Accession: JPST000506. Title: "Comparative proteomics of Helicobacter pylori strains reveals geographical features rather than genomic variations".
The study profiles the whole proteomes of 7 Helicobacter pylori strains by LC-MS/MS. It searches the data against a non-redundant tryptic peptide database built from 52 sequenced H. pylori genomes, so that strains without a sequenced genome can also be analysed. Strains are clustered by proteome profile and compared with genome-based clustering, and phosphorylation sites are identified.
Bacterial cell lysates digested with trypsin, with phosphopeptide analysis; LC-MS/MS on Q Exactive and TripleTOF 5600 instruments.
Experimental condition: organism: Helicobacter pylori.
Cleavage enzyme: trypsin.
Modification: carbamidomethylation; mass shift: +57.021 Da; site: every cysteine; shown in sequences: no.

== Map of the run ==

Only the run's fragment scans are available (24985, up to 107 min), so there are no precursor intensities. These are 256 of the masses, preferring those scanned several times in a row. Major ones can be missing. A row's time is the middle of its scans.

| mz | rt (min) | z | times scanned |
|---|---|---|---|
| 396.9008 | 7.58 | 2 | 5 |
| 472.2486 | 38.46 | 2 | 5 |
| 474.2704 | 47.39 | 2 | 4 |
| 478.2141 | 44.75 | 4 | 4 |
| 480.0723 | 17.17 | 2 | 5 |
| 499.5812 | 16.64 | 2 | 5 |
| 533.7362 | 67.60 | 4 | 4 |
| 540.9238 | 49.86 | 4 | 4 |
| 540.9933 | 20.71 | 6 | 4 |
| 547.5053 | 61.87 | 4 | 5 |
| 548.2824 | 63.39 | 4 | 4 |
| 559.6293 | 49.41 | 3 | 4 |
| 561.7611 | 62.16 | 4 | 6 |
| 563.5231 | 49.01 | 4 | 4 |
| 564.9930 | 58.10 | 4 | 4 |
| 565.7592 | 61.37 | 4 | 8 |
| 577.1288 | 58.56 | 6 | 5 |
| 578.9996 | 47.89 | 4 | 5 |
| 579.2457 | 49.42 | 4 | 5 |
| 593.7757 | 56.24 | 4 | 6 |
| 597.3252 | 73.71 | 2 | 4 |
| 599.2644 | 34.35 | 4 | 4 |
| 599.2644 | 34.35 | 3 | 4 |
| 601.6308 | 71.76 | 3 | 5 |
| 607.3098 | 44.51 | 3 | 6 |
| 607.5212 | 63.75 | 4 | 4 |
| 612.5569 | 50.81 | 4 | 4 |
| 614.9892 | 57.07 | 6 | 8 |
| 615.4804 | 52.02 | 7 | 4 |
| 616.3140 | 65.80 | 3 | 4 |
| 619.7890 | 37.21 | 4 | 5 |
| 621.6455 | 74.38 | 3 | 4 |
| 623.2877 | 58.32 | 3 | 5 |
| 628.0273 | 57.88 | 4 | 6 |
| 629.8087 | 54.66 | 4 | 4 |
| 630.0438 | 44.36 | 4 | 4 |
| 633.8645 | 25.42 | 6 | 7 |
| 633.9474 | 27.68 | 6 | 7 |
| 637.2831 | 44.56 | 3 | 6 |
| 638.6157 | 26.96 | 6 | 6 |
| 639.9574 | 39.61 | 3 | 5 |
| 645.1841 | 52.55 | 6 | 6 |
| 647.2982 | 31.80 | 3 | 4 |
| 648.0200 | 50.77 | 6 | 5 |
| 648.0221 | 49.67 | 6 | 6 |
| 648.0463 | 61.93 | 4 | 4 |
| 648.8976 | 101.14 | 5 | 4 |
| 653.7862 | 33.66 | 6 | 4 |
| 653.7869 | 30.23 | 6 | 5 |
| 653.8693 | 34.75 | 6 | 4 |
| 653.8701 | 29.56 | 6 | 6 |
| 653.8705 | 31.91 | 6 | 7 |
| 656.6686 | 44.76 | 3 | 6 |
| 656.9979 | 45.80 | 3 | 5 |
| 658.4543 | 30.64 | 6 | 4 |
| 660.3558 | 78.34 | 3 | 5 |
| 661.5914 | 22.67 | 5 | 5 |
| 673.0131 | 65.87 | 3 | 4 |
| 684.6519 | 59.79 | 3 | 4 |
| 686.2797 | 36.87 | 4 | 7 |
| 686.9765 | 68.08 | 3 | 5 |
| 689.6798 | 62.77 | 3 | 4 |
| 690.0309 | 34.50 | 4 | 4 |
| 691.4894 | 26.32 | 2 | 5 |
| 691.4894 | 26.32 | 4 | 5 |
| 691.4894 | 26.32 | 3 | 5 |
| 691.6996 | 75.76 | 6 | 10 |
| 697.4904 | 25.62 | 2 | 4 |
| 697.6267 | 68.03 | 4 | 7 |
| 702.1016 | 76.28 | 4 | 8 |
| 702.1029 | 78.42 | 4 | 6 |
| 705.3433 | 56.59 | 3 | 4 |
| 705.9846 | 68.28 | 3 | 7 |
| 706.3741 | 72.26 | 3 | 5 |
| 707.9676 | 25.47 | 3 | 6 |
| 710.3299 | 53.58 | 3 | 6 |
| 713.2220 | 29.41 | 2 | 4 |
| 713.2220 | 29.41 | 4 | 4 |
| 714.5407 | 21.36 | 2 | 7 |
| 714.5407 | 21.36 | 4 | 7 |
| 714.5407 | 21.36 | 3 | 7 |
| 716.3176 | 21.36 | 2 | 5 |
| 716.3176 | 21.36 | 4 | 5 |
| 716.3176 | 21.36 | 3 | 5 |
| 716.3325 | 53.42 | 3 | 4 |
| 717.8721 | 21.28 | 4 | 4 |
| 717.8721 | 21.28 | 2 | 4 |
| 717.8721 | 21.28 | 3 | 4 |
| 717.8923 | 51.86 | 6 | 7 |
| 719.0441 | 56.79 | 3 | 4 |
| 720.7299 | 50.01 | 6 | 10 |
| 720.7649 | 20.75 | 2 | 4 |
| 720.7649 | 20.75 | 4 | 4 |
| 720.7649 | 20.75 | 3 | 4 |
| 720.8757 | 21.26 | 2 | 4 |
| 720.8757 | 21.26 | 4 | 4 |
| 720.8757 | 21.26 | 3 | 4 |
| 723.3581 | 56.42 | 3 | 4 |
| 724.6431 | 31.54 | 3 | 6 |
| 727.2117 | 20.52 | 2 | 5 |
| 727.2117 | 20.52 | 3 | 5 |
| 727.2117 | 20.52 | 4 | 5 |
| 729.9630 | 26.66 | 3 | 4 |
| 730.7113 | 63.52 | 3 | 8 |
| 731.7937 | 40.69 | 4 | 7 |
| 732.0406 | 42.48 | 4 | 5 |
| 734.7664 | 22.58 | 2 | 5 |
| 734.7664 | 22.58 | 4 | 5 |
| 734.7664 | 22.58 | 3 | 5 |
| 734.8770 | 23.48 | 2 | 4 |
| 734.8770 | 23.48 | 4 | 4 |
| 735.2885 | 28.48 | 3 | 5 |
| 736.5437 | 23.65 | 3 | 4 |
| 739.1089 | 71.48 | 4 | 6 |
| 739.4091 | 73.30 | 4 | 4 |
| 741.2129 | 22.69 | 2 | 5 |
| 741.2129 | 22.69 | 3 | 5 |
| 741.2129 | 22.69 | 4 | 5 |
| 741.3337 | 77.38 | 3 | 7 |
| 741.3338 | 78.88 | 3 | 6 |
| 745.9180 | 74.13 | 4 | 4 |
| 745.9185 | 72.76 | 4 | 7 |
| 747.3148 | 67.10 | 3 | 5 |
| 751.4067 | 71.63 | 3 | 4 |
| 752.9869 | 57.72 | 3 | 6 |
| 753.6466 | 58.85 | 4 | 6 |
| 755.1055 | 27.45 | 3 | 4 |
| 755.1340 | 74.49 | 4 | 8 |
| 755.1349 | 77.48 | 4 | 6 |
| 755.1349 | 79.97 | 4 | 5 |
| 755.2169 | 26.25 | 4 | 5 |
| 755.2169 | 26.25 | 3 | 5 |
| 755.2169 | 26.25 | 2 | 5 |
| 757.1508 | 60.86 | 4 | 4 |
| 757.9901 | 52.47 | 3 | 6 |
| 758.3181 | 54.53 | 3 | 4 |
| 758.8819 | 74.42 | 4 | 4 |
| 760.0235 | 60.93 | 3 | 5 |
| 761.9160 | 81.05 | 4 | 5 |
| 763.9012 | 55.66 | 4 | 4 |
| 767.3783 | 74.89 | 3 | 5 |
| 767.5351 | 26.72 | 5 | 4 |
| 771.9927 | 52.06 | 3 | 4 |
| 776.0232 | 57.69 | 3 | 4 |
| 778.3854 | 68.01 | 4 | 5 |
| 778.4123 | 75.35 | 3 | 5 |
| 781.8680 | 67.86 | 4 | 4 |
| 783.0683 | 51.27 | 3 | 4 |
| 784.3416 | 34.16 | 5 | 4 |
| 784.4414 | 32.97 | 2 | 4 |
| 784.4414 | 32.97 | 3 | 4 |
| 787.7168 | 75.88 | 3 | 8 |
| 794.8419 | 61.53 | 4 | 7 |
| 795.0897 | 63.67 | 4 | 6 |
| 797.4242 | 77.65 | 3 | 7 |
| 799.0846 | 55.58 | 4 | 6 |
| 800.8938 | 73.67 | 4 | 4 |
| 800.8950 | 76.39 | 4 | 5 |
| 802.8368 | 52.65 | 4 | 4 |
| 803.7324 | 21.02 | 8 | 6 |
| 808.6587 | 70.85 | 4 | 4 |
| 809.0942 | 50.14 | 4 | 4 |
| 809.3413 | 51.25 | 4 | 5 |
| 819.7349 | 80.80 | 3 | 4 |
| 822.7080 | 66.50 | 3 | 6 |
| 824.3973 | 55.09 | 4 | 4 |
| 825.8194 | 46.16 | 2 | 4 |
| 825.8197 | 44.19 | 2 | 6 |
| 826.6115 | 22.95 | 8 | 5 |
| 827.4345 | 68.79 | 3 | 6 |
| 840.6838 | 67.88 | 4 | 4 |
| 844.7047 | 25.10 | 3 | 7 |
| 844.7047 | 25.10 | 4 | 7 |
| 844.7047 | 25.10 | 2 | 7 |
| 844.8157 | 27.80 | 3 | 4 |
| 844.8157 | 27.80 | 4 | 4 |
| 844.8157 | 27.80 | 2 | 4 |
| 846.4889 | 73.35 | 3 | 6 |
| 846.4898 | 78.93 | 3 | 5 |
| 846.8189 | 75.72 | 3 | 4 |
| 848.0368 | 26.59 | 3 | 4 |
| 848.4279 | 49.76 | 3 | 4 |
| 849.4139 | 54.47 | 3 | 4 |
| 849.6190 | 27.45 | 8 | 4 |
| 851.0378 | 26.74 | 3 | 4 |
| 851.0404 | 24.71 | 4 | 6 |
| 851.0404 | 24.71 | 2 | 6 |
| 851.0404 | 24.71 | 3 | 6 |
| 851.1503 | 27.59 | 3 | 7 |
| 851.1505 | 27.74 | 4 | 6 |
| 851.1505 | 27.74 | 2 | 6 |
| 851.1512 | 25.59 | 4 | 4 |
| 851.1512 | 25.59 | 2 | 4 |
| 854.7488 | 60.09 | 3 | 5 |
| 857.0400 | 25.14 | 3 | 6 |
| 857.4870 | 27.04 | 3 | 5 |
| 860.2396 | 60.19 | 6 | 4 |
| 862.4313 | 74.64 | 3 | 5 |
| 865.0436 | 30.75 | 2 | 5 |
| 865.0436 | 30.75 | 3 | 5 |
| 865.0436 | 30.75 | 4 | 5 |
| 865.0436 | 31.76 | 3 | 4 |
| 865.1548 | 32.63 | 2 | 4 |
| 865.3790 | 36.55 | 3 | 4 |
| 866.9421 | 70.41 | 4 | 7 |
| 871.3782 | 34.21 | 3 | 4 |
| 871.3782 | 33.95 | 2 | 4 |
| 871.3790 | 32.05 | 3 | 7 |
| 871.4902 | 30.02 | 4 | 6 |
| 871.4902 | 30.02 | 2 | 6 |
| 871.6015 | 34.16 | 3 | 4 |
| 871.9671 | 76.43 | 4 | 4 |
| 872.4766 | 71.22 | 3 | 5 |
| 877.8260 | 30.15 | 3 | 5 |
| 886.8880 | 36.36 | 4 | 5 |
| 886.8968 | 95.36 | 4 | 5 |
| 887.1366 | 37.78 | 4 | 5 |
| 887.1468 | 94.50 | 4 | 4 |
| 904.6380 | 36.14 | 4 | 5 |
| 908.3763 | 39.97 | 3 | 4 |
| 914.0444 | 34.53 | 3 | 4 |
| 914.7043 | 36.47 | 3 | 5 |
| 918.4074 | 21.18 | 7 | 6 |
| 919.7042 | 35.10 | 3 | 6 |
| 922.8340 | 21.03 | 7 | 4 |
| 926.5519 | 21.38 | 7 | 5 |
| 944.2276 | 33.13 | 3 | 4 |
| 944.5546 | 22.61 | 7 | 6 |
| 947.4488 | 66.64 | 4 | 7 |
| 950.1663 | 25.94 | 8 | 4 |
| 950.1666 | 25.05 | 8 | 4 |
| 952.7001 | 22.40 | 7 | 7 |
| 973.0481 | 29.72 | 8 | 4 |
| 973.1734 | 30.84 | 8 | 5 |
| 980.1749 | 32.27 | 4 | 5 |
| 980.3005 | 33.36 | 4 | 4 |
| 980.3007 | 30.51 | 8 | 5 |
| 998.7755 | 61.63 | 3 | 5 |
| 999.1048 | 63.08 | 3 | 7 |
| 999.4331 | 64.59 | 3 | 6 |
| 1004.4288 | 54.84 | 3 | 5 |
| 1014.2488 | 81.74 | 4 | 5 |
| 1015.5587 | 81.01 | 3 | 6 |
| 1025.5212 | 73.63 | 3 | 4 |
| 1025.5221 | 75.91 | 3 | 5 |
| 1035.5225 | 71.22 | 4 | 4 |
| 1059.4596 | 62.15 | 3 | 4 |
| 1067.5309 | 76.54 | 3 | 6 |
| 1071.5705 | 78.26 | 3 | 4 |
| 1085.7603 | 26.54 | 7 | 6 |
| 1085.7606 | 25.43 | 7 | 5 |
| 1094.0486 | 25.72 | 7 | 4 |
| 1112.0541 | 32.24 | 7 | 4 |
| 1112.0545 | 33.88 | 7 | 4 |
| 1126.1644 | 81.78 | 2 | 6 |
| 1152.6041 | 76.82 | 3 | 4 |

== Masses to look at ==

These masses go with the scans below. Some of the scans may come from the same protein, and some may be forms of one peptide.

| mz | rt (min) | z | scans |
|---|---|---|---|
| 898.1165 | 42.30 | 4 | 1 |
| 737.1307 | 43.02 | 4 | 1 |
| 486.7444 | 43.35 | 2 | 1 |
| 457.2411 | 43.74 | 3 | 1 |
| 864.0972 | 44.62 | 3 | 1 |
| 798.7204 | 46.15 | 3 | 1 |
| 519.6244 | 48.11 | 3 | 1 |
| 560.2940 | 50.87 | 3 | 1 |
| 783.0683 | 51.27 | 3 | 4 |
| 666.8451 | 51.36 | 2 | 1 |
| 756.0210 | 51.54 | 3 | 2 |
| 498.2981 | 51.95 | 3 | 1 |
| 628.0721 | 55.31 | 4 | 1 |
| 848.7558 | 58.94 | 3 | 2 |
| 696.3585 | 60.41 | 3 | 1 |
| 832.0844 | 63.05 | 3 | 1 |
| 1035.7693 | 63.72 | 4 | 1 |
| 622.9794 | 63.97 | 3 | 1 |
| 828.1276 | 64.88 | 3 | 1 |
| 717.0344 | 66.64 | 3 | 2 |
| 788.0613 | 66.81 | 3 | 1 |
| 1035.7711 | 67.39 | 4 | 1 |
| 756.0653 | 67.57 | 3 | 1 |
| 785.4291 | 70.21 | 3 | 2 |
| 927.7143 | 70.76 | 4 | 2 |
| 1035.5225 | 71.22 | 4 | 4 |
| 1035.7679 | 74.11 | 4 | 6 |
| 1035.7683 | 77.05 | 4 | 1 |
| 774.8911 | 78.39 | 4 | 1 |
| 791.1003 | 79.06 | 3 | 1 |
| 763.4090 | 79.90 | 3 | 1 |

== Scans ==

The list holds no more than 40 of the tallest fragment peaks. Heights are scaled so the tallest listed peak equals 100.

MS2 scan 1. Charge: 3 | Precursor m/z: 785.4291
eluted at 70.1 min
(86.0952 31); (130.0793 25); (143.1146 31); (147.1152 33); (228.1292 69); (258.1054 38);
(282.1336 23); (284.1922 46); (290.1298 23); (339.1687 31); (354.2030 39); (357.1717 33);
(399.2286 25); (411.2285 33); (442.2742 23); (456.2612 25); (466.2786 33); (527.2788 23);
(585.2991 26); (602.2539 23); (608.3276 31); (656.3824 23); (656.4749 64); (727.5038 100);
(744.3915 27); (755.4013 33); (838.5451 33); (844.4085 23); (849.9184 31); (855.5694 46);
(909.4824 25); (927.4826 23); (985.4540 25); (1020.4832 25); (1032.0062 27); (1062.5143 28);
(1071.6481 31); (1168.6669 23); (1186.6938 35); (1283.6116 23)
Peak assignments: y_1 (147.1152), y_6 (656.4749), y_7 (727.5038), y_8 (855.5694), y_10 (1071.6481), y_11 (1186.6938), b_3 (228.1292), b_4 (357.1717), b_6 (527.2788), b_8 (755.4013), b_13 (1283.6116), y_8-NH3 (838.5451), y_11-H2O (1168.6669), b_4-H2O (339.1687), b_7-H2O (608.3276), a_2 (143.1146), int EQ (258.1054), int EIGV (399.2286), L/I immonium (86.0952)
Rank 1: GLGEIGVEQVDADDTQALVALIK, probability 0.90

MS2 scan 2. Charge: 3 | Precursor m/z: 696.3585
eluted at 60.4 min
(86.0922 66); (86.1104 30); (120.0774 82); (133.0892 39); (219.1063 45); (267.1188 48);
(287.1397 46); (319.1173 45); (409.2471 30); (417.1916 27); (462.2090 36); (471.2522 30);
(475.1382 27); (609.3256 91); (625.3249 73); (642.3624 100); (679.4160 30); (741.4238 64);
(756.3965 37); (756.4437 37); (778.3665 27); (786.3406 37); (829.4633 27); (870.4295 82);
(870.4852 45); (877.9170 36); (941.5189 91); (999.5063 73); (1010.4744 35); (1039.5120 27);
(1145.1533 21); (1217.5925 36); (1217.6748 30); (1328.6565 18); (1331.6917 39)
Peak assignments: y_3 (409.2471), y_5 (609.3256), y_6 (756.3965), y_7 (870.4295), y_8 (999.5063), b_6 (642.3624), b_7 (741.4238), b_8 (870.4852), b_9 (941.5189), b_9++ (471.2522), b_11 (1217.5925), b_12 (1331.6917), y_11-H2O (1328.6565), b_6-NH3 (625.3249), int SQA (287.1397)
Rank 1: KSQALNVEAFENFAEYVK, probability 0.99

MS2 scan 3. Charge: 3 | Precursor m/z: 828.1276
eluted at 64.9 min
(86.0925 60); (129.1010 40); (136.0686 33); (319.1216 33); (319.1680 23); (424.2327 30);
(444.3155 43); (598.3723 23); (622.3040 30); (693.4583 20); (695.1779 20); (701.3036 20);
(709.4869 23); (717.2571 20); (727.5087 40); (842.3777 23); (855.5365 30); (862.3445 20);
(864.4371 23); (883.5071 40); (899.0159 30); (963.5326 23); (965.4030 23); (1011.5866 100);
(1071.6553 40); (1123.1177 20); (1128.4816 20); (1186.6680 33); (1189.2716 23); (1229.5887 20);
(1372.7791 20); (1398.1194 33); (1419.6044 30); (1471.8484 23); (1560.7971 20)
Relative to scan 1, the neutral mass is about 128.10 Da heavier. Shared peaks include that scan's y_7, y_10 and y_11. Moved by the same mass: scan 1's b_8 to 883.5071 (b_9 here).
Peak assignments: y_4 (444.3155), y_7 (727.5087), y_8 (855.5365), y_10 (1071.6553), y_11 (1186.6680), y_13 (1372.7791), y_14 (1471.8484), b_6 (598.3723), b_9 (883.5071), b_10 (1011.5866), y_1-H2O (129.1010)
Rank 1: KGLGEIGVEQVDADDTQALVALIK, probability 0.90

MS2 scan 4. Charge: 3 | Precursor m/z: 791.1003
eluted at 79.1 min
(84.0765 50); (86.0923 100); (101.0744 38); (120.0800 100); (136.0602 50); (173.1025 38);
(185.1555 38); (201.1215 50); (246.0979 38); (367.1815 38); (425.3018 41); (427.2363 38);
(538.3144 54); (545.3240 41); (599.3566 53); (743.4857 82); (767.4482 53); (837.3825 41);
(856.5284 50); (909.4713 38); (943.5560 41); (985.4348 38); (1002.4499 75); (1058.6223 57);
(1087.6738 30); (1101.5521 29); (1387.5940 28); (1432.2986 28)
Peak assignments: y_5 (545.3240), y_7 (743.4857), y_8 (856.5284), y_9 (943.5560), y_10 (1058.6223), b_8 (1002.4499), b_8-NH3 (985.4348)
Rank 1: M[Oxidation]QNNQQIEVLVDSIVVGDILK, probability 0.90

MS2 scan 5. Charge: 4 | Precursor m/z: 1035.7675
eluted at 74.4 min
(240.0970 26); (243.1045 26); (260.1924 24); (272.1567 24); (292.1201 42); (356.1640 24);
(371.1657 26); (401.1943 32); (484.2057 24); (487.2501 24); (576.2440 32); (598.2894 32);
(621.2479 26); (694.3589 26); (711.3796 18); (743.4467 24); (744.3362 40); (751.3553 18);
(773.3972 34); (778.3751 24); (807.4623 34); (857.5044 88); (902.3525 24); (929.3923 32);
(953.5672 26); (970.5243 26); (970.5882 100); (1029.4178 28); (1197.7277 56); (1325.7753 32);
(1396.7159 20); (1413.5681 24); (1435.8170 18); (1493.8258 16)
Peak assignments: y_2 (260.1924), y_7 (743.4467), y_8 (857.5044), y_9 (970.5882), y_11 (1197.7277), y_12 (1325.7753), b_3 (243.1045), y_9-NH3 (953.5672), y_14-NH3 (1493.8258), b_11-NH3 (902.3525), b_12-H2O (1029.4178)
Rank 1: NGASGTSDATGQNGQTYSQSAIQYLQGQQNILNNAANLLK picked at isotope +1, probability 0.35 / NGSSGASGATGSDGQTYSTQAIQYLQRQQNILNNAANLLK, probability 0.25 / anything else, probability 0.40

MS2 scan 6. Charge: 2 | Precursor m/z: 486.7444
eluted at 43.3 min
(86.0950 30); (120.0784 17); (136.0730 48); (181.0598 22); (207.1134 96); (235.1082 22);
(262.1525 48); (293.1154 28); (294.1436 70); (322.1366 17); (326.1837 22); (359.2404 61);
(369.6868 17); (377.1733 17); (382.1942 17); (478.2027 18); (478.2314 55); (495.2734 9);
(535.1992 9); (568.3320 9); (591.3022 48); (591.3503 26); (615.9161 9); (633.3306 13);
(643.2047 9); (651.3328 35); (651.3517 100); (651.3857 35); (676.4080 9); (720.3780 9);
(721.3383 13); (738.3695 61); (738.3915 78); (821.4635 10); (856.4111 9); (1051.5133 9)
Peak assignments: y_2 (262.1525), y_3 (377.1733), y_4 (478.2314), y_5 (591.3022), y_6 (738.3695), y_6++ (369.6868), b_2 (235.1082), b_4 (495.2734), y_6-H2O (720.3780), y_6-NH3 (721.3383), a_2 (207.1134), L/I immonium (86.0950), F immonium (120.0784)
Rank 1: SFFITDSR, probability 0.99

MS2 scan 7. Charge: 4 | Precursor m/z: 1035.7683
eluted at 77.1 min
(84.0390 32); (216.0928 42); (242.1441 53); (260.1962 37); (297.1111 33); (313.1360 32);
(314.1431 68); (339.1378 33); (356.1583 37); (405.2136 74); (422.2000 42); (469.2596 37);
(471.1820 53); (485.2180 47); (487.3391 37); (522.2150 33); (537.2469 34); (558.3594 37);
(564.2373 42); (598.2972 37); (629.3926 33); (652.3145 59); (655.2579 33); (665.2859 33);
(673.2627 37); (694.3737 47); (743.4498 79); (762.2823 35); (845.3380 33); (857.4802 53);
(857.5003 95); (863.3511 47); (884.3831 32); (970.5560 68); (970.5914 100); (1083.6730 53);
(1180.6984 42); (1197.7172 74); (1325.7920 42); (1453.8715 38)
Peak assignments: y_2 (260.1962), y_4 (487.3391), y_5 (558.3594), y_6 (629.3926), y_7 (743.4498), y_8 (857.4802), y_9 (970.5560), y_10 (1083.6730), y_11 (1197.7172), y_12 (1325.7920), y_11-NH3 (1180.6984), b_6-NH3 (471.1820), b_8-NH3 (673.2627), b_10-NH3 (845.3380), int QGQ (314.1431), int IQY (405.2136)
Rank 1: NGASGTSDATGQNGQTYSQSAIQYLQGQQNILNNAANLLK picked at isotope +1, probability 0.60 / NGSSGASGATGSDGQTYSTQAIQYLQRQQNILNNAANLLK, probability 0.25

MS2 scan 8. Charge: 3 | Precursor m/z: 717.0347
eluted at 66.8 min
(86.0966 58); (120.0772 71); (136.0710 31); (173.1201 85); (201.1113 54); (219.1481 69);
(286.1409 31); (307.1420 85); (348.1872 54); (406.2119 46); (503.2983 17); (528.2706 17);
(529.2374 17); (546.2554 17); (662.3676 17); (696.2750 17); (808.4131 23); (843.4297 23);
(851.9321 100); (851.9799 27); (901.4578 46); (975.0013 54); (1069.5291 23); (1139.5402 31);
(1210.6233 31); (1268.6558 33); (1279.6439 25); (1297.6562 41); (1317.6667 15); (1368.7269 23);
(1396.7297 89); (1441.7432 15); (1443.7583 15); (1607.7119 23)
Peak assignments: y_2 (307.1420), y_3 (406.2119), y_10 (1268.6558), y_13++ (808.4131), y_14++ (851.9321), y_15++ (901.4578), y_16++ (975.0013), b_3 (348.1872), y_14-NH3++ (843.4297), b_12-H2O (1396.7297), L/I immonium (86.0966)
Rank 1: SLFVSAFETFREESLVCK, probability 0.90

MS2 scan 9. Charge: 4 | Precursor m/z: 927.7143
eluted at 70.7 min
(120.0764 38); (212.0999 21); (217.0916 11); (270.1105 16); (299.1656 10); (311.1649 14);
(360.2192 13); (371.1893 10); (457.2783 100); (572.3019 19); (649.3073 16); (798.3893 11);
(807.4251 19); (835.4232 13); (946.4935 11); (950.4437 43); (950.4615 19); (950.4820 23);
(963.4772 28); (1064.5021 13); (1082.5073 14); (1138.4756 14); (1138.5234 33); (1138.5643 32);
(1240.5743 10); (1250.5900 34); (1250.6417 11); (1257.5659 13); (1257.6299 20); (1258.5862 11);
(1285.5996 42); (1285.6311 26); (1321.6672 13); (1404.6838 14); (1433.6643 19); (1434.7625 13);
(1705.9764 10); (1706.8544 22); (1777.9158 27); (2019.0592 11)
Peak assignments: y_3 (360.2192), y_4 (457.2783), y_5 (572.3019), y_15 (1706.8544), y_16 (1777.9158), y_18 (2019.0592), y_21++ (1138.5643), y_23++ (1285.6311), b_5 (649.3073), b_7 (835.4232), b_8 (950.4437), b_10 (1138.4756), b_11 (1285.5996), a_11 (1257.5659), int PN (212.0999), int LAGE (371.1893), a_11 iso1 (1258.5862)
Rank 1: SYQNRSVDMGFFSGIQLAGETFQSTLRDDPNVK, probability 0.90

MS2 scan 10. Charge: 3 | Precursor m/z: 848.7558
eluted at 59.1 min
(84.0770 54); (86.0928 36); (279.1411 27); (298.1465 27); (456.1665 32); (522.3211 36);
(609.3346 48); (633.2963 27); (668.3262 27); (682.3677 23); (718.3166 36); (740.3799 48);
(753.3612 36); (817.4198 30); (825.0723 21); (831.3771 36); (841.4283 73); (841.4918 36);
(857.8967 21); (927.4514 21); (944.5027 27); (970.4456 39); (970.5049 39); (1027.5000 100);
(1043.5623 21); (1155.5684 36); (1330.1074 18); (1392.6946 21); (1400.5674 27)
Peak assignments: y_4 (522.3211), y_5 (609.3346), y_6 (740.3799), y_7 (841.4283), y_8 (970.4456), y_9 (1027.5000), y_10 (1155.5684), b_6 (718.3166), b_7 (831.3771), b_8 (944.5027), b_9 (1043.5623), b_8-NH3 (927.4514), int PDNEVL (668.3262)
Rank 1: YPDNEVLIVTTGSQGETMSALYR, probability 0.99

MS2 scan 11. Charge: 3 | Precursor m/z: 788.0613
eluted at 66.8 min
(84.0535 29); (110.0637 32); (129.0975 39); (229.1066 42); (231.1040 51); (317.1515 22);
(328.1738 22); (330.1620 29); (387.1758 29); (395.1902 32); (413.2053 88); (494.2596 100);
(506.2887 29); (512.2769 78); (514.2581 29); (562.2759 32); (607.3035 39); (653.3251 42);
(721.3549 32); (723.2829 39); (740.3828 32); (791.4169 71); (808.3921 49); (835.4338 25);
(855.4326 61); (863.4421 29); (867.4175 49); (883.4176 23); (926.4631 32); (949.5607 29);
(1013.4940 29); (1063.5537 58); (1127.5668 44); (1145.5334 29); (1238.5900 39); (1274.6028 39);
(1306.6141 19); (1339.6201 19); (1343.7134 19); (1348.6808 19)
Peak assignments: y_4 (506.2887), y_6 (740.3828), y_7 (855.4326), y_8 (926.4631), y_9 (1013.4940), y_10 (1127.5668), y_11 (1274.6028), y_16++ (867.4175), b_2 (231.1040), b_3 (330.1620), y_7-CH4SO (791.4169), b_4-H2O (413.2053), b_5-H2O (512.2769), int PGASFF (607.3035)
Rank 1: ETVTVVPGASFFNSADSFAM[Oxidation]IR, probability 0.90

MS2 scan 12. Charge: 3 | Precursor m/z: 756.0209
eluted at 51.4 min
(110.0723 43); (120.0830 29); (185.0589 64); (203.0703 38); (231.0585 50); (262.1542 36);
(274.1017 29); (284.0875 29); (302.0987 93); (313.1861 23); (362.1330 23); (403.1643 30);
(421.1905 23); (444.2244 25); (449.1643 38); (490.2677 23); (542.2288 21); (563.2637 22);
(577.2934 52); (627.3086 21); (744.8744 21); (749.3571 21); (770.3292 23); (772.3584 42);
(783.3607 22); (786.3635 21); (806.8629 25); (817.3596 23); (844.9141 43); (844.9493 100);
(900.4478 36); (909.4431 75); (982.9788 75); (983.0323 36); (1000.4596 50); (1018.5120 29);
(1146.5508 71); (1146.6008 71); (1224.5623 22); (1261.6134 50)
Peak assignments: y_4 (490.2677), y_5 (577.2934), y_10 (1146.5508), y_11 (1261.6134), y_13++ (744.8744), y_15++ (844.9141), y_16++ (909.4431), y_17++ (982.9788), y_18++ (1018.5120), b_2 (231.0585), b_3 (302.0987), b_4 (449.1643), y_7-NH3 (817.3596), y_16-H2O++ (900.4478), b_3-H2O (284.0875), b_14-NH3++ (772.3584), a_2 (203.0703), a_3 (274.1017), int PSK (313.1861), F immonium (120.0830)
Rank 1: DDAFESLNLDPSKQESDLDK, probability 0.90

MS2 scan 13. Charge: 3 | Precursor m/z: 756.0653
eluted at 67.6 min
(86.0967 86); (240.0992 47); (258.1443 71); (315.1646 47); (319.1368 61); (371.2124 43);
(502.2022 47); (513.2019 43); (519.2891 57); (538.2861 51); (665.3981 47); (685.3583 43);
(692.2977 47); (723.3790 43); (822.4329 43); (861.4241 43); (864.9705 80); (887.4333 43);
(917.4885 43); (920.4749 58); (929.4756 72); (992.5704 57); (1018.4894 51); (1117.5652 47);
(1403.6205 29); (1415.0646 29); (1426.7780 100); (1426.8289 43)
Peak assignments: y_4 (519.2891), y_6 (723.3790), y_7 (822.4329), y_9 (992.5704), y_13 (1426.7780), y_16++ (864.9705), y_17++ (929.4756), b_5 (538.2861), y_2-H2O (258.1443), y_8-H2O (917.4885), y_17-H2O++ (920.4749), L/I immonium (86.0967)
Rank 1: [Gln->pyro-Glu]-QALLESSQFSSLGLVGFKDEK, probability 0.90

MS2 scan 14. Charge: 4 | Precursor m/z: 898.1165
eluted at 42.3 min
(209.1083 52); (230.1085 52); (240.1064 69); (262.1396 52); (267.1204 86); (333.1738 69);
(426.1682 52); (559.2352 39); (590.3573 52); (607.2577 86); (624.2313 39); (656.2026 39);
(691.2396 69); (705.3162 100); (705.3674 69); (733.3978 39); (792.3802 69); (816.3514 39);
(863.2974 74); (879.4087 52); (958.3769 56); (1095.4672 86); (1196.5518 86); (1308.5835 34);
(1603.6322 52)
Peak assignments: y_2 (262.1396), y_3 (333.1738), y_7 (705.3162), y_8 (792.3802), y_9 (879.4087), y_11 (1095.4672), y_12 (1196.5518), b_5 (607.2577), y_13-NH3 (1308.5835)
Rank 1: TNFDEYESEETQTQMDSGGNETSESSDGSLADK picked at isotope +1, probability 0.50 / TNFDEYESEETQTQMDSGGN[Deamidated]ETSESSDGSLADK, probability 0.15 / TN[Deamidated]FDEYESEETQTQMDSGGNETSESSDGSLADK, probability 0.10 / TNFDEYESEETQ[Deamidated]TQMDSGGNETSESSDGSLADK, probability 0.05 / anything else, probability 0.20

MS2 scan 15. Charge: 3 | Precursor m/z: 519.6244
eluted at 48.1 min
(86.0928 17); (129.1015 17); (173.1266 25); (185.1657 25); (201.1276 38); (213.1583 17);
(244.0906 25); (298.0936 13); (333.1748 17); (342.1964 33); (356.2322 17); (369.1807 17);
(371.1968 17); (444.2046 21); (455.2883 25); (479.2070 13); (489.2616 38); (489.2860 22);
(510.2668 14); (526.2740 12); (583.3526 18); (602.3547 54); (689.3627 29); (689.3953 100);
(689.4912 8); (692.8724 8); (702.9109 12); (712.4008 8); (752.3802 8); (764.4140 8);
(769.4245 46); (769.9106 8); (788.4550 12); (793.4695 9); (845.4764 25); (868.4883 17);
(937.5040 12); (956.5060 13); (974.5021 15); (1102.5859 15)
Peak assignments: y_4 (489.2616), y_5 (602.3547), y_6 (689.3953), y_7 (788.4550), y_8 (845.4764), y_9 (974.5021), y_10 (1102.5859), b_2 (213.1583), b_3 (342.1964), b_4 (455.2883), b_5 (583.3526), b_6 (712.4008), b_7 (769.4245), b_8 (868.4883), y_1-H2O (129.1015), y_3-H2O (356.2322), y_9-H2O (956.5060), b_7-NH3 (752.3802), b_9-H2O (937.5040), a_2 (185.1657), int SL-CO (173.1266), int SL (201.1276), int DQ (244.0906), int ELQ (371.1968), int SLDQ (444.2046)
Rank 1: LVELQEGVSLDQVK, probability 0.99

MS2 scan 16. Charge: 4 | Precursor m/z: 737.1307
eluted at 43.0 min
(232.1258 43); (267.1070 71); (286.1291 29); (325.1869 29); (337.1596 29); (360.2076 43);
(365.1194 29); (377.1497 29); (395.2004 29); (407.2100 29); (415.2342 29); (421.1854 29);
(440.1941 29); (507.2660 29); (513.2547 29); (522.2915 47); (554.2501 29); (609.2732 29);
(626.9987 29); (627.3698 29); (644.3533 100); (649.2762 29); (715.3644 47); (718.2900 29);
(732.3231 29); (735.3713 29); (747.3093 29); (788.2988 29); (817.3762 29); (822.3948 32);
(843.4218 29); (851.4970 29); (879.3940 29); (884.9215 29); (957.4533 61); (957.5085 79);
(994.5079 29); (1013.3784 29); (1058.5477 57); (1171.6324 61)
Peak assignments: y_3 (360.2076), y_6 (644.3533), y_7 (715.3644), y_8 (843.4218), y_9 (957.5085), y_10 (1058.5477), y_11 (1171.6324), b_18-NH3++ (879.3940), int NPI (325.1869)
Rank 1: LNKNPISGSAFNSATGSQLTNQANAVQGR, probability 0.90

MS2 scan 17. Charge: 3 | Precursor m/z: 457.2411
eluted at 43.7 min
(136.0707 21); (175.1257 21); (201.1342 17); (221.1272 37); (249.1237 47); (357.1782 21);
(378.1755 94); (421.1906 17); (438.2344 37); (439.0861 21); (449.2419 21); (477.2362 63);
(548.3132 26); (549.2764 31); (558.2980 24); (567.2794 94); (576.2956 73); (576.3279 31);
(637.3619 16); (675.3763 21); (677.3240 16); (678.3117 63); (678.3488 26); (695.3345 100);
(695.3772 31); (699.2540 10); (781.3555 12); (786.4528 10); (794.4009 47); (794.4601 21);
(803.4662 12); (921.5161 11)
Peak assignments: y_3 (438.2344), y_4 (567.2794), y_5 (695.3345), y_6 (794.4009), b_2 (249.1237), b_3 (378.1755), b_4 (477.2362), b_5 (576.2956), b_6 (675.3763), y_4-H2O (549.2764), y_5-H2O (677.3240), y_5-NH3 (678.3117), b_5-H2O (558.2980), a_2 (221.1272), a_4 (449.2419), a_5 (548.3132), int VQE (357.1782)
Rank 1: TFEVVVQEYQK, probability 0.99

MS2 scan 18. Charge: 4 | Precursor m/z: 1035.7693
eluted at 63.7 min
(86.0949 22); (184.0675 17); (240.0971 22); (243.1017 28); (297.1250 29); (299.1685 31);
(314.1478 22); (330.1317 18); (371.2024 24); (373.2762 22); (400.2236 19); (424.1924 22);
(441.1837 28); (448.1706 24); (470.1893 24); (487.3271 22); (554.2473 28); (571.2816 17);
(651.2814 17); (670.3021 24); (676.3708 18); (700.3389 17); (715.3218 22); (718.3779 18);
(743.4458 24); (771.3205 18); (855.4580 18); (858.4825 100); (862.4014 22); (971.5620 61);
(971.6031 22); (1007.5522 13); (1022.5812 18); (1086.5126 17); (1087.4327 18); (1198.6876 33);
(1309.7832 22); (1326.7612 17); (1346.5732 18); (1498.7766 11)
Peak assignments: y_3 (373.2762), y_4 (487.3271), y_7 (743.4458), y_8 (858.4825), y_9 (971.5620), y_11 (1198.6876), y_12 (1326.7612), y_18++ (1022.5812), b_3 (243.1017), b_4 (330.1317), b_15 (1346.5732), b_6-H2O (470.1893), int LQG (299.1685), int QGQ (314.1478), int QSAI (400.2236), L/I immonium (86.0949)
Rank 1: NGASGTSDATGQNGQTYSQSAIQYLQGQQNILN[Deamidated]NAANLLK, probability 0.85 / anything else, probability 0.15

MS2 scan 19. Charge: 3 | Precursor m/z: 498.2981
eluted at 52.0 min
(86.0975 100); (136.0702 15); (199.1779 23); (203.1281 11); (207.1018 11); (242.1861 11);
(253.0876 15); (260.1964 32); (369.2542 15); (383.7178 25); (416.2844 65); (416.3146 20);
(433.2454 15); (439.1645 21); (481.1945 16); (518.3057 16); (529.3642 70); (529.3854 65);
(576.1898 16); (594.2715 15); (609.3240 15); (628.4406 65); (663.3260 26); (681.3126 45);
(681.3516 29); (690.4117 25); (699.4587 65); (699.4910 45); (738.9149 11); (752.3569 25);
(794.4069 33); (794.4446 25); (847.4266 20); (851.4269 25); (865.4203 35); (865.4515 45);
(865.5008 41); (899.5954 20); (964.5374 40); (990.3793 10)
Peak assignments: y_2 (260.1964), y_4 (416.2844), y_5 (529.3642), y_6 (628.4406), y_7 (699.4910), y_9 (899.5954), y_13++ (690.4117), b_5 (594.2715), b_6 (681.3126), b_7 (794.4069), b_8 (865.4515), b_9 (964.5374), y_2-H2O (242.1861), b_6-H2O (663.3260), b_8-H2O (847.4266), a_2 (199.1779), int VIGV (369.2542), L/I immonium (86.0975)
Rank 1: ILDHDSIAVIGVIK, probability 0.99

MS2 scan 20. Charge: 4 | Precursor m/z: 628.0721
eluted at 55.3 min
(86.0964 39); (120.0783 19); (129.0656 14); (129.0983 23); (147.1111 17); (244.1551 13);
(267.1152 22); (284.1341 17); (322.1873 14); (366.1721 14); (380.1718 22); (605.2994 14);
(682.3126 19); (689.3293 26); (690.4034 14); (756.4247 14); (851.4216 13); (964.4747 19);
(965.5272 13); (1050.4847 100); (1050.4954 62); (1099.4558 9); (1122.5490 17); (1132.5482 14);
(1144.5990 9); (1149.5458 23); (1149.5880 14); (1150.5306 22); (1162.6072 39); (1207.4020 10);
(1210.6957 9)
Peak assignments: y_1 (147.1111), y_6 (851.4216), y_7 (964.4747), y_9 (1162.6072), b_3 (380.1718), b_9 (1050.4847), b_10 (1149.5458), y_9-H2O (1144.5990), b_10-NH3 (1132.5482), L/I immonium (86.0964), F immonium (120.0783), b_10 iso1 (1150.5306)
Rank 1: HNQHTVEFGVVVPTIYNTYYK, probability 0.90

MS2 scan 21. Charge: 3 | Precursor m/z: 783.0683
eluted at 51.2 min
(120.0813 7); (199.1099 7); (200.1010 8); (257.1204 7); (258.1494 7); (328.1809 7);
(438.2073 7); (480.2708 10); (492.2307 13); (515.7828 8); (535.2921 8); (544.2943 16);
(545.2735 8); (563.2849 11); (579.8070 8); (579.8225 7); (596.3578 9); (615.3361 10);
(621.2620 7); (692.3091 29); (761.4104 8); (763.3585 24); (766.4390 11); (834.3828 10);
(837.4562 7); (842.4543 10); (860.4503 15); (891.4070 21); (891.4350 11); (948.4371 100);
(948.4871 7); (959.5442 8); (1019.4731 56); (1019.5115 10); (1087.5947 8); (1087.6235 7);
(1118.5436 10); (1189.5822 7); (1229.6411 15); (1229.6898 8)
Peak assignments: y_4 (492.2307), y_5 (621.2620), y_6 (692.3091), y_7 (763.3585), y_8 (834.3828), y_9 (891.4070), y_10 (948.4371), y_11 (1019.4731), y_12 (1118.5436), y_13 (1189.5822), b_6 (563.2849), b_8 (761.4104), b_9 (860.4503), b_10 (959.5442), b_12 (1087.5947), b_14 (1229.6411), y_2-H2O (258.1494), b_6-H2O (545.2735), b_9-H2O (842.4543), a_6 (535.2921), int TP (199.1099), int AGA (200.1010), F immonium (120.0813)
Rank 1: FGVSATPTVVAGAAVAGGAAAESEEK, probability 0.99

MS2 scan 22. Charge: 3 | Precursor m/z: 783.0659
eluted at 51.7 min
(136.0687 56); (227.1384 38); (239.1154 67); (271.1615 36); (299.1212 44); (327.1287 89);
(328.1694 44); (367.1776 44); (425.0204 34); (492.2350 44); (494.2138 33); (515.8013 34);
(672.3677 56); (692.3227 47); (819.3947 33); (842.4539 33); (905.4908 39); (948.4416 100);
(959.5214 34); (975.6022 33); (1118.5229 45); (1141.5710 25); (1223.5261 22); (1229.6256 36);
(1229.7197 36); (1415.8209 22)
The same precursor as scan 21. Shared peaks include scan 21's b_14, y_4, y_6, y_10 and y_12.
Peak assignments: y_4 (492.2350), y_6 (692.3227), y_10 (948.4416), y_12 (1118.5229), b_10 (959.5214), b_14 (1229.6256), b_9-H2O (842.4539)
Rank 1: FGVSATPTVVAGAAVAGGAAAESEEK, probability 0.60 / anything else, probability 0.40

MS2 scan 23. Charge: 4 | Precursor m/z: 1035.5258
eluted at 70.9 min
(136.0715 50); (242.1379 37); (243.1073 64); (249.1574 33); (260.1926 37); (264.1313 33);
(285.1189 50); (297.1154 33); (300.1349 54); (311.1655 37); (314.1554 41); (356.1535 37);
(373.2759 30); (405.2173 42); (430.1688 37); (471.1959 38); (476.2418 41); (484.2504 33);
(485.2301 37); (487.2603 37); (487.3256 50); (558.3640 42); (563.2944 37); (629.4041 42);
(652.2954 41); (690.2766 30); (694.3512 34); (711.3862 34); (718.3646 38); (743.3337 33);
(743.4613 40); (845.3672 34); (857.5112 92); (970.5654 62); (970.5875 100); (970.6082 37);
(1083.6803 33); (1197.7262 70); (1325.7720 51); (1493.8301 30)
Against scan 18, the neutral mass is about 0.97 Da lighter. Shared peaks include scan 18's b_3, y_3, y_4 and y_7. Moved by the same mass: that scan's y_8 to 857.5112, y_11 to 1197.7262, y_12 to 1325.7720.
Peak assignments: y_2 (260.1926), y_3 (373.2759), y_4 (487.3256), y_5 (558.3640), y_6 (629.4041), y_7 (743.4613), y_8 (857.5112), y_9 (970.5654), y_10 (1083.6803), y_11 (1197.7262), y_12 (1325.7720), b_3 (243.1073), b_8 (690.2766), y_14-NH3 (1493.8301), b_6-NH3 (471.1959), b_10-NH3 (845.3672), int GQN (300.1349), int IQY (405.2173), int QQNI (484.2504)
Rank 1: NGASGTSDATGQNGQTYSQSAIQYLQGQQNILNNAANLLK, probability 0.90

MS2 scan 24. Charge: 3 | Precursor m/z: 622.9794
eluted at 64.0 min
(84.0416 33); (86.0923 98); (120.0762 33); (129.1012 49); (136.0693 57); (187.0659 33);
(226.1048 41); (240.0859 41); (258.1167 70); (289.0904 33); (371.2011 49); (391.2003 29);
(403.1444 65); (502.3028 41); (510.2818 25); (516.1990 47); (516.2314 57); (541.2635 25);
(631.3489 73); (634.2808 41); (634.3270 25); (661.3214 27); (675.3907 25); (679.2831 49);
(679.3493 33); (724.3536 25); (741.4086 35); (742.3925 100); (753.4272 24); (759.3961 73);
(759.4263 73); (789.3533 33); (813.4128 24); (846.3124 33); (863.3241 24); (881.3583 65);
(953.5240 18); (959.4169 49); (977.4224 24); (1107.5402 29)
Peak assignments: y_4 (502.3028), y_5 (631.3489), y_6 (759.3961), b_3 (403.1444), b_4 (516.2314), b_5 (679.2831), b_7 (881.3583), b_9 (1107.5402), y_1-H2O (129.1012), y_6-H2O (741.4086), y_6-NH3 (742.3925), y_6-H2O++ (371.2011), b_8-NH3 (977.4224), int QE (258.1167), int NLY (391.2003)
Rank 1: CQNLYSDLIQEIQNK picked at isotope +1, probability 0.90

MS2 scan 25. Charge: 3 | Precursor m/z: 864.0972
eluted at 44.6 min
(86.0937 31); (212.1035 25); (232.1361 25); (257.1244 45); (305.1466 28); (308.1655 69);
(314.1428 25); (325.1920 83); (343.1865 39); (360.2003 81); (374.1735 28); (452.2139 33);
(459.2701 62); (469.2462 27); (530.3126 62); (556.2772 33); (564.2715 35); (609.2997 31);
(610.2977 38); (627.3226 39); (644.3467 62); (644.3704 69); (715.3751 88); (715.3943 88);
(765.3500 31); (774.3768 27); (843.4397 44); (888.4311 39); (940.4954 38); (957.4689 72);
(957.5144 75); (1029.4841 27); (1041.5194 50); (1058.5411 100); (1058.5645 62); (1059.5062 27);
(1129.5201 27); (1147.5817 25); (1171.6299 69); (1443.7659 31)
Relative to scan 16, this peptide measures about 355.22 Da lighter. Recurring here: that scan's y_3, y_6, y_7, y_8, y_10 and y_11.
Peak assignments: y_2 (232.1361), y_3 (360.2003), y_4 (459.2701), y_5 (530.3126), y_6 (644.3467), y_7 (715.3751), y_8 (843.4397), y_9 (957.4689), y_10 (1058.5411), y_11 (1171.6299), y_14 (1443.7659), b_2 (212.1035), b_3 (325.1920), b_5 (469.2462), b_6 (556.2772), b_7 (627.3226), b_8 (774.3768), b_9 (888.4311), b_12 (1147.5817), y_3-NH3 (343.1865), y_9-NH3 (940.4954), y_10-NH3 (1041.5194), b_3-NH3 (308.1655), b_5-NH3 (452.2139), b_7-H2O (609.2997), b_7-NH3 (610.2977), b_11-NH3 (1029.4841), b_12-H2O (1129.5201), int ANA (257.1244), int NQA (314.1428), int NSAT (374.1735), L/I immonium (86.0937)
Rank 1: NPISGSAFNSATGSQLTNQANAVQGR, probability 0.99

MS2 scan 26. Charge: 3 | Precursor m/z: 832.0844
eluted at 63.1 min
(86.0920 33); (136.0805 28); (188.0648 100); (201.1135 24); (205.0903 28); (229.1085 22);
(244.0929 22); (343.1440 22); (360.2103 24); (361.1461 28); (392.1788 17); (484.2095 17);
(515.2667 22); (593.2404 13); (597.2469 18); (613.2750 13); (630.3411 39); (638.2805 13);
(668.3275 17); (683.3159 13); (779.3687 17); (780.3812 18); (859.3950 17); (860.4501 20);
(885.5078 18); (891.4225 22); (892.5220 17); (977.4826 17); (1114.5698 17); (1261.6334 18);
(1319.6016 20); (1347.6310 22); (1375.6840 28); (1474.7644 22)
Peak assignments: y_1 (205.0903), b_9 (977.4826), b_11 (1261.6334), b_12 (1375.6840), b_13 (1474.7644), b_16++ (859.3950), Y immonium (136.0805)
Rank 1: GVITNEEAYRQNVGGEVLCSIW, probability 0.90

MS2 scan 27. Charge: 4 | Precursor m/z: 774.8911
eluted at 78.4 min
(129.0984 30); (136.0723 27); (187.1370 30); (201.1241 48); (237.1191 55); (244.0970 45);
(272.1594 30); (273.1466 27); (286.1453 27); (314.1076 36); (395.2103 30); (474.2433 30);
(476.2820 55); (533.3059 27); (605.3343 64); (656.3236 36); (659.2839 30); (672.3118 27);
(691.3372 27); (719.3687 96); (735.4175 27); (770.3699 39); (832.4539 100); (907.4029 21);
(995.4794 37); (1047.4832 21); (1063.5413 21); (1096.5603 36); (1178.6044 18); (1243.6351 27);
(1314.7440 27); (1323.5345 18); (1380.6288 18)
Peak assignments: y_4 (476.2820), y_6 (719.3687), y_7 (832.4539), y_8 (995.4794), y_9 (1096.5603), y_10 (1243.6351), b_2 (201.1241), b_3 (272.1594), b_6 (605.3343), b_5-H2O (474.2433), p-H2O++++ (770.3699), int NE (244.0970)
Rank 1: SIAYGIAQSCFNQGATLAFTYLNESLEK, probability 0.90

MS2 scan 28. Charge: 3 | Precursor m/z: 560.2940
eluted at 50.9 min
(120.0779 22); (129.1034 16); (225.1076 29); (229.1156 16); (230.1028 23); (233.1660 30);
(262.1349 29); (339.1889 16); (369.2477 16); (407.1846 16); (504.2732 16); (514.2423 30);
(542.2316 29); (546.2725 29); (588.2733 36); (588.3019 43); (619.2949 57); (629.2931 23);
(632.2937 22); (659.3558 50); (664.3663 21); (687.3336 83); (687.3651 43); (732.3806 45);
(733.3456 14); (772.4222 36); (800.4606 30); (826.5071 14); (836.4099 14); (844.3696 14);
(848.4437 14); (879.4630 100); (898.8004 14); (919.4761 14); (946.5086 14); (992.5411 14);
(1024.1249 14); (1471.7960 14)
Peak assignments: y_2 (262.1349), y_4 (504.2732), y_5 (619.2949), y_6 (732.3806), y_7 (879.4630), y_8 (992.5411), b_6 (588.2733), b_7 (687.3336), b_11++ (588.3019), y_1-H2O (129.1034), b_3-H2O (339.1889), b_5-NH3 (514.2423), a_7 (659.3558), int ID (229.1156), F immonium (120.0779)
Rank 1: RAESSGVIFIDEIDK, probability 0.99

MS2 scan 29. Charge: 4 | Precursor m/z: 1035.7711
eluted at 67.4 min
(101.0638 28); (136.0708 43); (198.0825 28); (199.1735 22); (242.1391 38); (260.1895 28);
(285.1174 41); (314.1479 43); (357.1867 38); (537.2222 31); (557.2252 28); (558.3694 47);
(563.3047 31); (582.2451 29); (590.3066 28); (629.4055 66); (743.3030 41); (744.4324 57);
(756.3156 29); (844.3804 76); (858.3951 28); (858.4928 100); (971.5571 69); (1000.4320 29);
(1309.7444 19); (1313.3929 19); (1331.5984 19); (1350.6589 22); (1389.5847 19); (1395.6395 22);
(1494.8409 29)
Compared with scan 23, this peptide measures about 0.98 Da heavier. Recurring here: that scan's y_5 and y_6. Moved by the same mass: scan 23's y_7 to 744.4324, y_8 to 858.4928, y_9 to 971.5571.
Peak assignments: y_5 (558.3694), y_6 (629.4055), y_7 (744.4324), y_8 (858.4928), y_9 (971.5571), y_12-NH3 (1309.7444), y_14-NH3 (1494.8409), b_7-H2O (557.2252), b_9-H2O (743.3030), int QGQ (314.1479)
Rank 1: NGASGTSDATGQNGQTYSQSAIQYLQGQQNILNN[Deamidated]AANLLK, probability 0.55 / anything else, probability 0.45

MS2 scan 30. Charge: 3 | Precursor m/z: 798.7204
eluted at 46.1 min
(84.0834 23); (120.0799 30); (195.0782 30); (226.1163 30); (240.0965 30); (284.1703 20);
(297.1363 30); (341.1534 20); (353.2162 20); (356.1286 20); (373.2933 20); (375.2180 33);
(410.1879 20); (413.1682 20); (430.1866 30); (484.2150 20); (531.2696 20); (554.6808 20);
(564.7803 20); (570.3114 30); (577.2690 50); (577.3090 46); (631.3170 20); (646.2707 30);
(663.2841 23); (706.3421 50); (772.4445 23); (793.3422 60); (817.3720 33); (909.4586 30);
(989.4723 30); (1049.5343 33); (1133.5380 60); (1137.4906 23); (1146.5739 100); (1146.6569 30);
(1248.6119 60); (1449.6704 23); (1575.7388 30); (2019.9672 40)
Against scan 12, this peptide measures about 128.10 Da heavier. Recurring here: that scan's y_10. Shifted by that mass: scan 12's b_3 to 430.1866 (b_4 here), b_4 to 577.2690 (b_5 here).
Peak assignments: y_3 (375.2180), y_5 (577.3090), y_6 (706.3421), y_9 (1049.5343), y_10 (1146.5739), y_11++ (631.3170), b_4 (430.1866), b_5 (577.2690), b_7 (793.3422), b_10 (1133.5380), b_11 (1248.6119), b_16++ (909.4586), b_18 (2019.9672), y_7-NH3 (817.3720), y_10-H2O++ (564.7803), b_2-H2O (226.1163), b_3-H2O (341.1534), b_4-NH3 (413.1682), K-NH3 immonium (84.0834), F immonium (120.0799)
Rank 1: KDDAFESLNLDPSKQESDLDK, probability 0.90

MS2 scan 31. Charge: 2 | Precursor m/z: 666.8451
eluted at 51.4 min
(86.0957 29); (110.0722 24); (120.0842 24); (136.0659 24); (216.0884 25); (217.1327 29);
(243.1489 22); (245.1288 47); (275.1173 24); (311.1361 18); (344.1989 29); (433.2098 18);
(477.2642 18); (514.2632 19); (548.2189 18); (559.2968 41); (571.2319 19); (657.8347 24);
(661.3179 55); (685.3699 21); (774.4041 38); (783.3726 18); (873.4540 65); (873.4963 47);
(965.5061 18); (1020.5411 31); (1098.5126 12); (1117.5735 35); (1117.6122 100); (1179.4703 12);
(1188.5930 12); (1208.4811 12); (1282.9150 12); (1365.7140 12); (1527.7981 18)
Peak assignments: y_4 (433.2098), y_5 (548.2189), y_6 (661.3179), y_7 (774.4041), y_8 (873.4540), y_9 (1020.5411), y_10 (1117.5735), b_5 (559.2968), y_2-H2O (243.1489), p-H2O++ (657.8347), int PFV (344.1989), L/I immonium (86.0957)
Rank 1: NTPFVLLDGDNK, probability 0.99

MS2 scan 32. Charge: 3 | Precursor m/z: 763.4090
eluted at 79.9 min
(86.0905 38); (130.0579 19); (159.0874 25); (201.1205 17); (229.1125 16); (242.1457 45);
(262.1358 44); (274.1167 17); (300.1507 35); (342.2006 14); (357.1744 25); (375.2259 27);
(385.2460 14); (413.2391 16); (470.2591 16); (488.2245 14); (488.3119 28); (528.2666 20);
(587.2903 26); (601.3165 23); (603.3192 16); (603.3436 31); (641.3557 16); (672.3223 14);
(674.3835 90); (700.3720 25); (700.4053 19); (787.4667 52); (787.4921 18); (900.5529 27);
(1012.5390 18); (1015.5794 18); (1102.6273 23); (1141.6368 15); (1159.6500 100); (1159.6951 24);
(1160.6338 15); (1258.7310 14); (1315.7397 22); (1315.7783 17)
Peak assignments: y_2 (262.1358), y_3 (375.2259), y_4 (488.3119), y_5 (603.3436), y_6 (674.3835), y_7 (787.4667), y_8 (900.5529), y_9 (1015.5794), y_10 (1102.6273), y_11 (1159.6500), y_12 (1258.7310), y_13 (1315.7397), b_2 (242.1457), b_4 (470.2591), b_5 (601.3165), b_6 (700.3720), y_7-H2O++ (385.2460), y_11-H2O (1141.6368), b_9-H2O (1012.5390), int DLLA (413.2391), int QLDM (488.2245)
Rank 1: IQLDMVSWGVGSDLLADIIDK, probability 0.99

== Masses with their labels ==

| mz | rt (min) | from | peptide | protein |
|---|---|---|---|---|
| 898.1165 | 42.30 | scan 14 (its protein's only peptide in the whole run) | TNFDEYESEETQTQMDSGGNETSESSDGSLADK picked at isotope +1 (uncertain) | Cag pathogenicity island protein (Q75XH1) (or a close relative) (rests on one peptide) |
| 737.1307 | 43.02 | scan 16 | LNKNPISGSAFNSATGSQLTNQANAVQGR | alpA |
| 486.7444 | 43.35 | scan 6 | SFFITDSR | HP_1037 |
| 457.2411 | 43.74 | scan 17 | TFEVVVQEYQK | rplY |
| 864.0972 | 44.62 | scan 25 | NPISGSAFNSATGSQLTNQANAVQGR | alpA |
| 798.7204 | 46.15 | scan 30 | KDDAFESLNLDPSKQESDLDK | SPOR domain-containing protein (A0A7K1NY59) |
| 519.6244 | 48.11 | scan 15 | LVELQEGVSLDQVK | scoB |
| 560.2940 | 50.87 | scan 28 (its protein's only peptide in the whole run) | RAESSGVIFIDEIDK | hslU (rests on one peptide) |
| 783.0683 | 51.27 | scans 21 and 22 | FGVSATPTVVAGAAVAGGAAAESEEK | rplL |
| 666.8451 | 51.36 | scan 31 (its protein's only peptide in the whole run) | NTPFVLLDGDNK | Two-component sensor histidine kinase (A0AAE7PFA5) (rests on one peptide) |
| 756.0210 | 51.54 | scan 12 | DDAFESLNLDPSKQESDLDK | SPOR domain-containing protein (A0A7K1NY59) |
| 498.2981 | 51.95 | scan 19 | ILDHDSIAVIGVIK | rplY |
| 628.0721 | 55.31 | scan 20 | HNQHTVEFGVVVPTIYNTYYK | alpA |
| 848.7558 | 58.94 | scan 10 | YPDNEVLIVTTGSQGETMSALYR | a variant or close relative of rnj |
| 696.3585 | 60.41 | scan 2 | KSQALNVEAFENFAEYVK | HP_1037 |
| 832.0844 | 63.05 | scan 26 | GVITNEEAYRQNVGGEVLCSIW | rpsH |
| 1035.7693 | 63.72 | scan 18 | NGASGTSDATGQNGQTYSQSAIQYLQGQQNILN[Deamidated]NAANLLK | alpA |
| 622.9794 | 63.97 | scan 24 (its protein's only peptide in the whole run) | CQNLYSDLIQEIQNK picked at isotope +1 | Cag pathogenicity island protein (Q75XH1) (rests on one peptide) |
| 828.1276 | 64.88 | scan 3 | KGLGEIGVEQVDADDTQALVALIK | Saccharopine dehydrogenase family protein (A0A0M0MVJ3) |
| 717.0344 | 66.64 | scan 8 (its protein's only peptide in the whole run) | SLFVSAFETFREESLVCK | hypA (rests on one peptide) |
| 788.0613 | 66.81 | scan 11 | ETVTVVPGASFFNSADSFAM[Oxidation]IR | a variant or close relative of scoB |
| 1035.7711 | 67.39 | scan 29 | NGASGTSDATGQNGQTYSQSAIQYLQGQQNILNN[Deamidated]AANLLK (uncertain) | alpA, if the peptide is right |
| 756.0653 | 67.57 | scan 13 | [Gln->pyro-Glu]-QALLESSQFSSLGLVGFKDEK | rnj |
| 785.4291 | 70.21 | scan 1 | GLGEIGVEQVDADDTQALVALIK | Saccharopine dehydrogenase family protein (A0A0M0MVJ3) |
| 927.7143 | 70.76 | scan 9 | SYQNRSVDMGFFSGIQLAGETFQSTLRDDPNVK | alpA |
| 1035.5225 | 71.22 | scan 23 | NGASGTSDATGQNGQTYSQSAIQYLQGQQNILNNAANLLK | alpA |
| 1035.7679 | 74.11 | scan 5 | NGASGTSDATGQNGQTYSQSAIQYLQGQQNILNNAANLLK picked at isotope +1 (only a guess) | alpA, if the peptide is right |
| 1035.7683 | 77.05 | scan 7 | NGASGTSDATGQNGQTYSQSAIQYLQGQQNILNNAANLLK picked at isotope +1 (uncertain) | alpA, if the peptide is right |
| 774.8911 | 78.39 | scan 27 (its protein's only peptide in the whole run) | SIAYGIAQSCFNQGATLAFTYLNESLEK | fabI (rests on one peptide) |
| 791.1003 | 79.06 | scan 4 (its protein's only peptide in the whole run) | M[Oxidation]QNNQQIEVLVDSIVVGDILK | copA (rests on one peptide) |
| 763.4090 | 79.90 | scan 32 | IQLDMVSWGVGSDLLADIIDK | hopE |

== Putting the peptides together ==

- Scans 1 and 3: 2 peptides of Saccharopine dehydrogenase family protein (F7218_02925, A0A0M0MVJ3). These scans cover residues 50-73 of its 399 residues.
- Scans 2 and 6: 2 peptides of Aminopeptidase HP_1037 (HP_1037, O25681). These scans cover residues 37-44 and 134-151 of its 357 residues.
- Scans 9, 16, 18, 20, 23 and 25: 5 peptides of Adhesin (alpA, A0PAQ8). These scans cover residues 192-231, 276-304, 411-443 and 475-495 of its 517 residues. Scans 5, 7 and 29 may belong here too.
- Scans 10 and 13: 2 peptides of Ribonuclease J (rnj, P56185) or of its close relatives.
- Scans 11 and 15: 2 peptides of Succinyl-CoA:3-ketoacid coenzyme A transferase subunit B (scoB, P56007) or of its close relatives.
- Scans 12 and 30: 2 peptides of SPOR domain-containing protein (F7218_00255, A0A7K1NY59). These scans cover residues 72-92 of its 269 residues.
- Scans 14 and 24: 2 peptides of Cag pathogenicity island protein (HP0527, Q75XH1). These scans cover residues 55-87 and 1521-1535 of its 2002 residues. 1 of the peptides could also come from a close relative.
- Scans 17 and 19: 2 peptides of Large ribosomal subunit protein bL25 (rplY, P56078). These scans cover residues 65-75 and 163-176 of its 178 residues.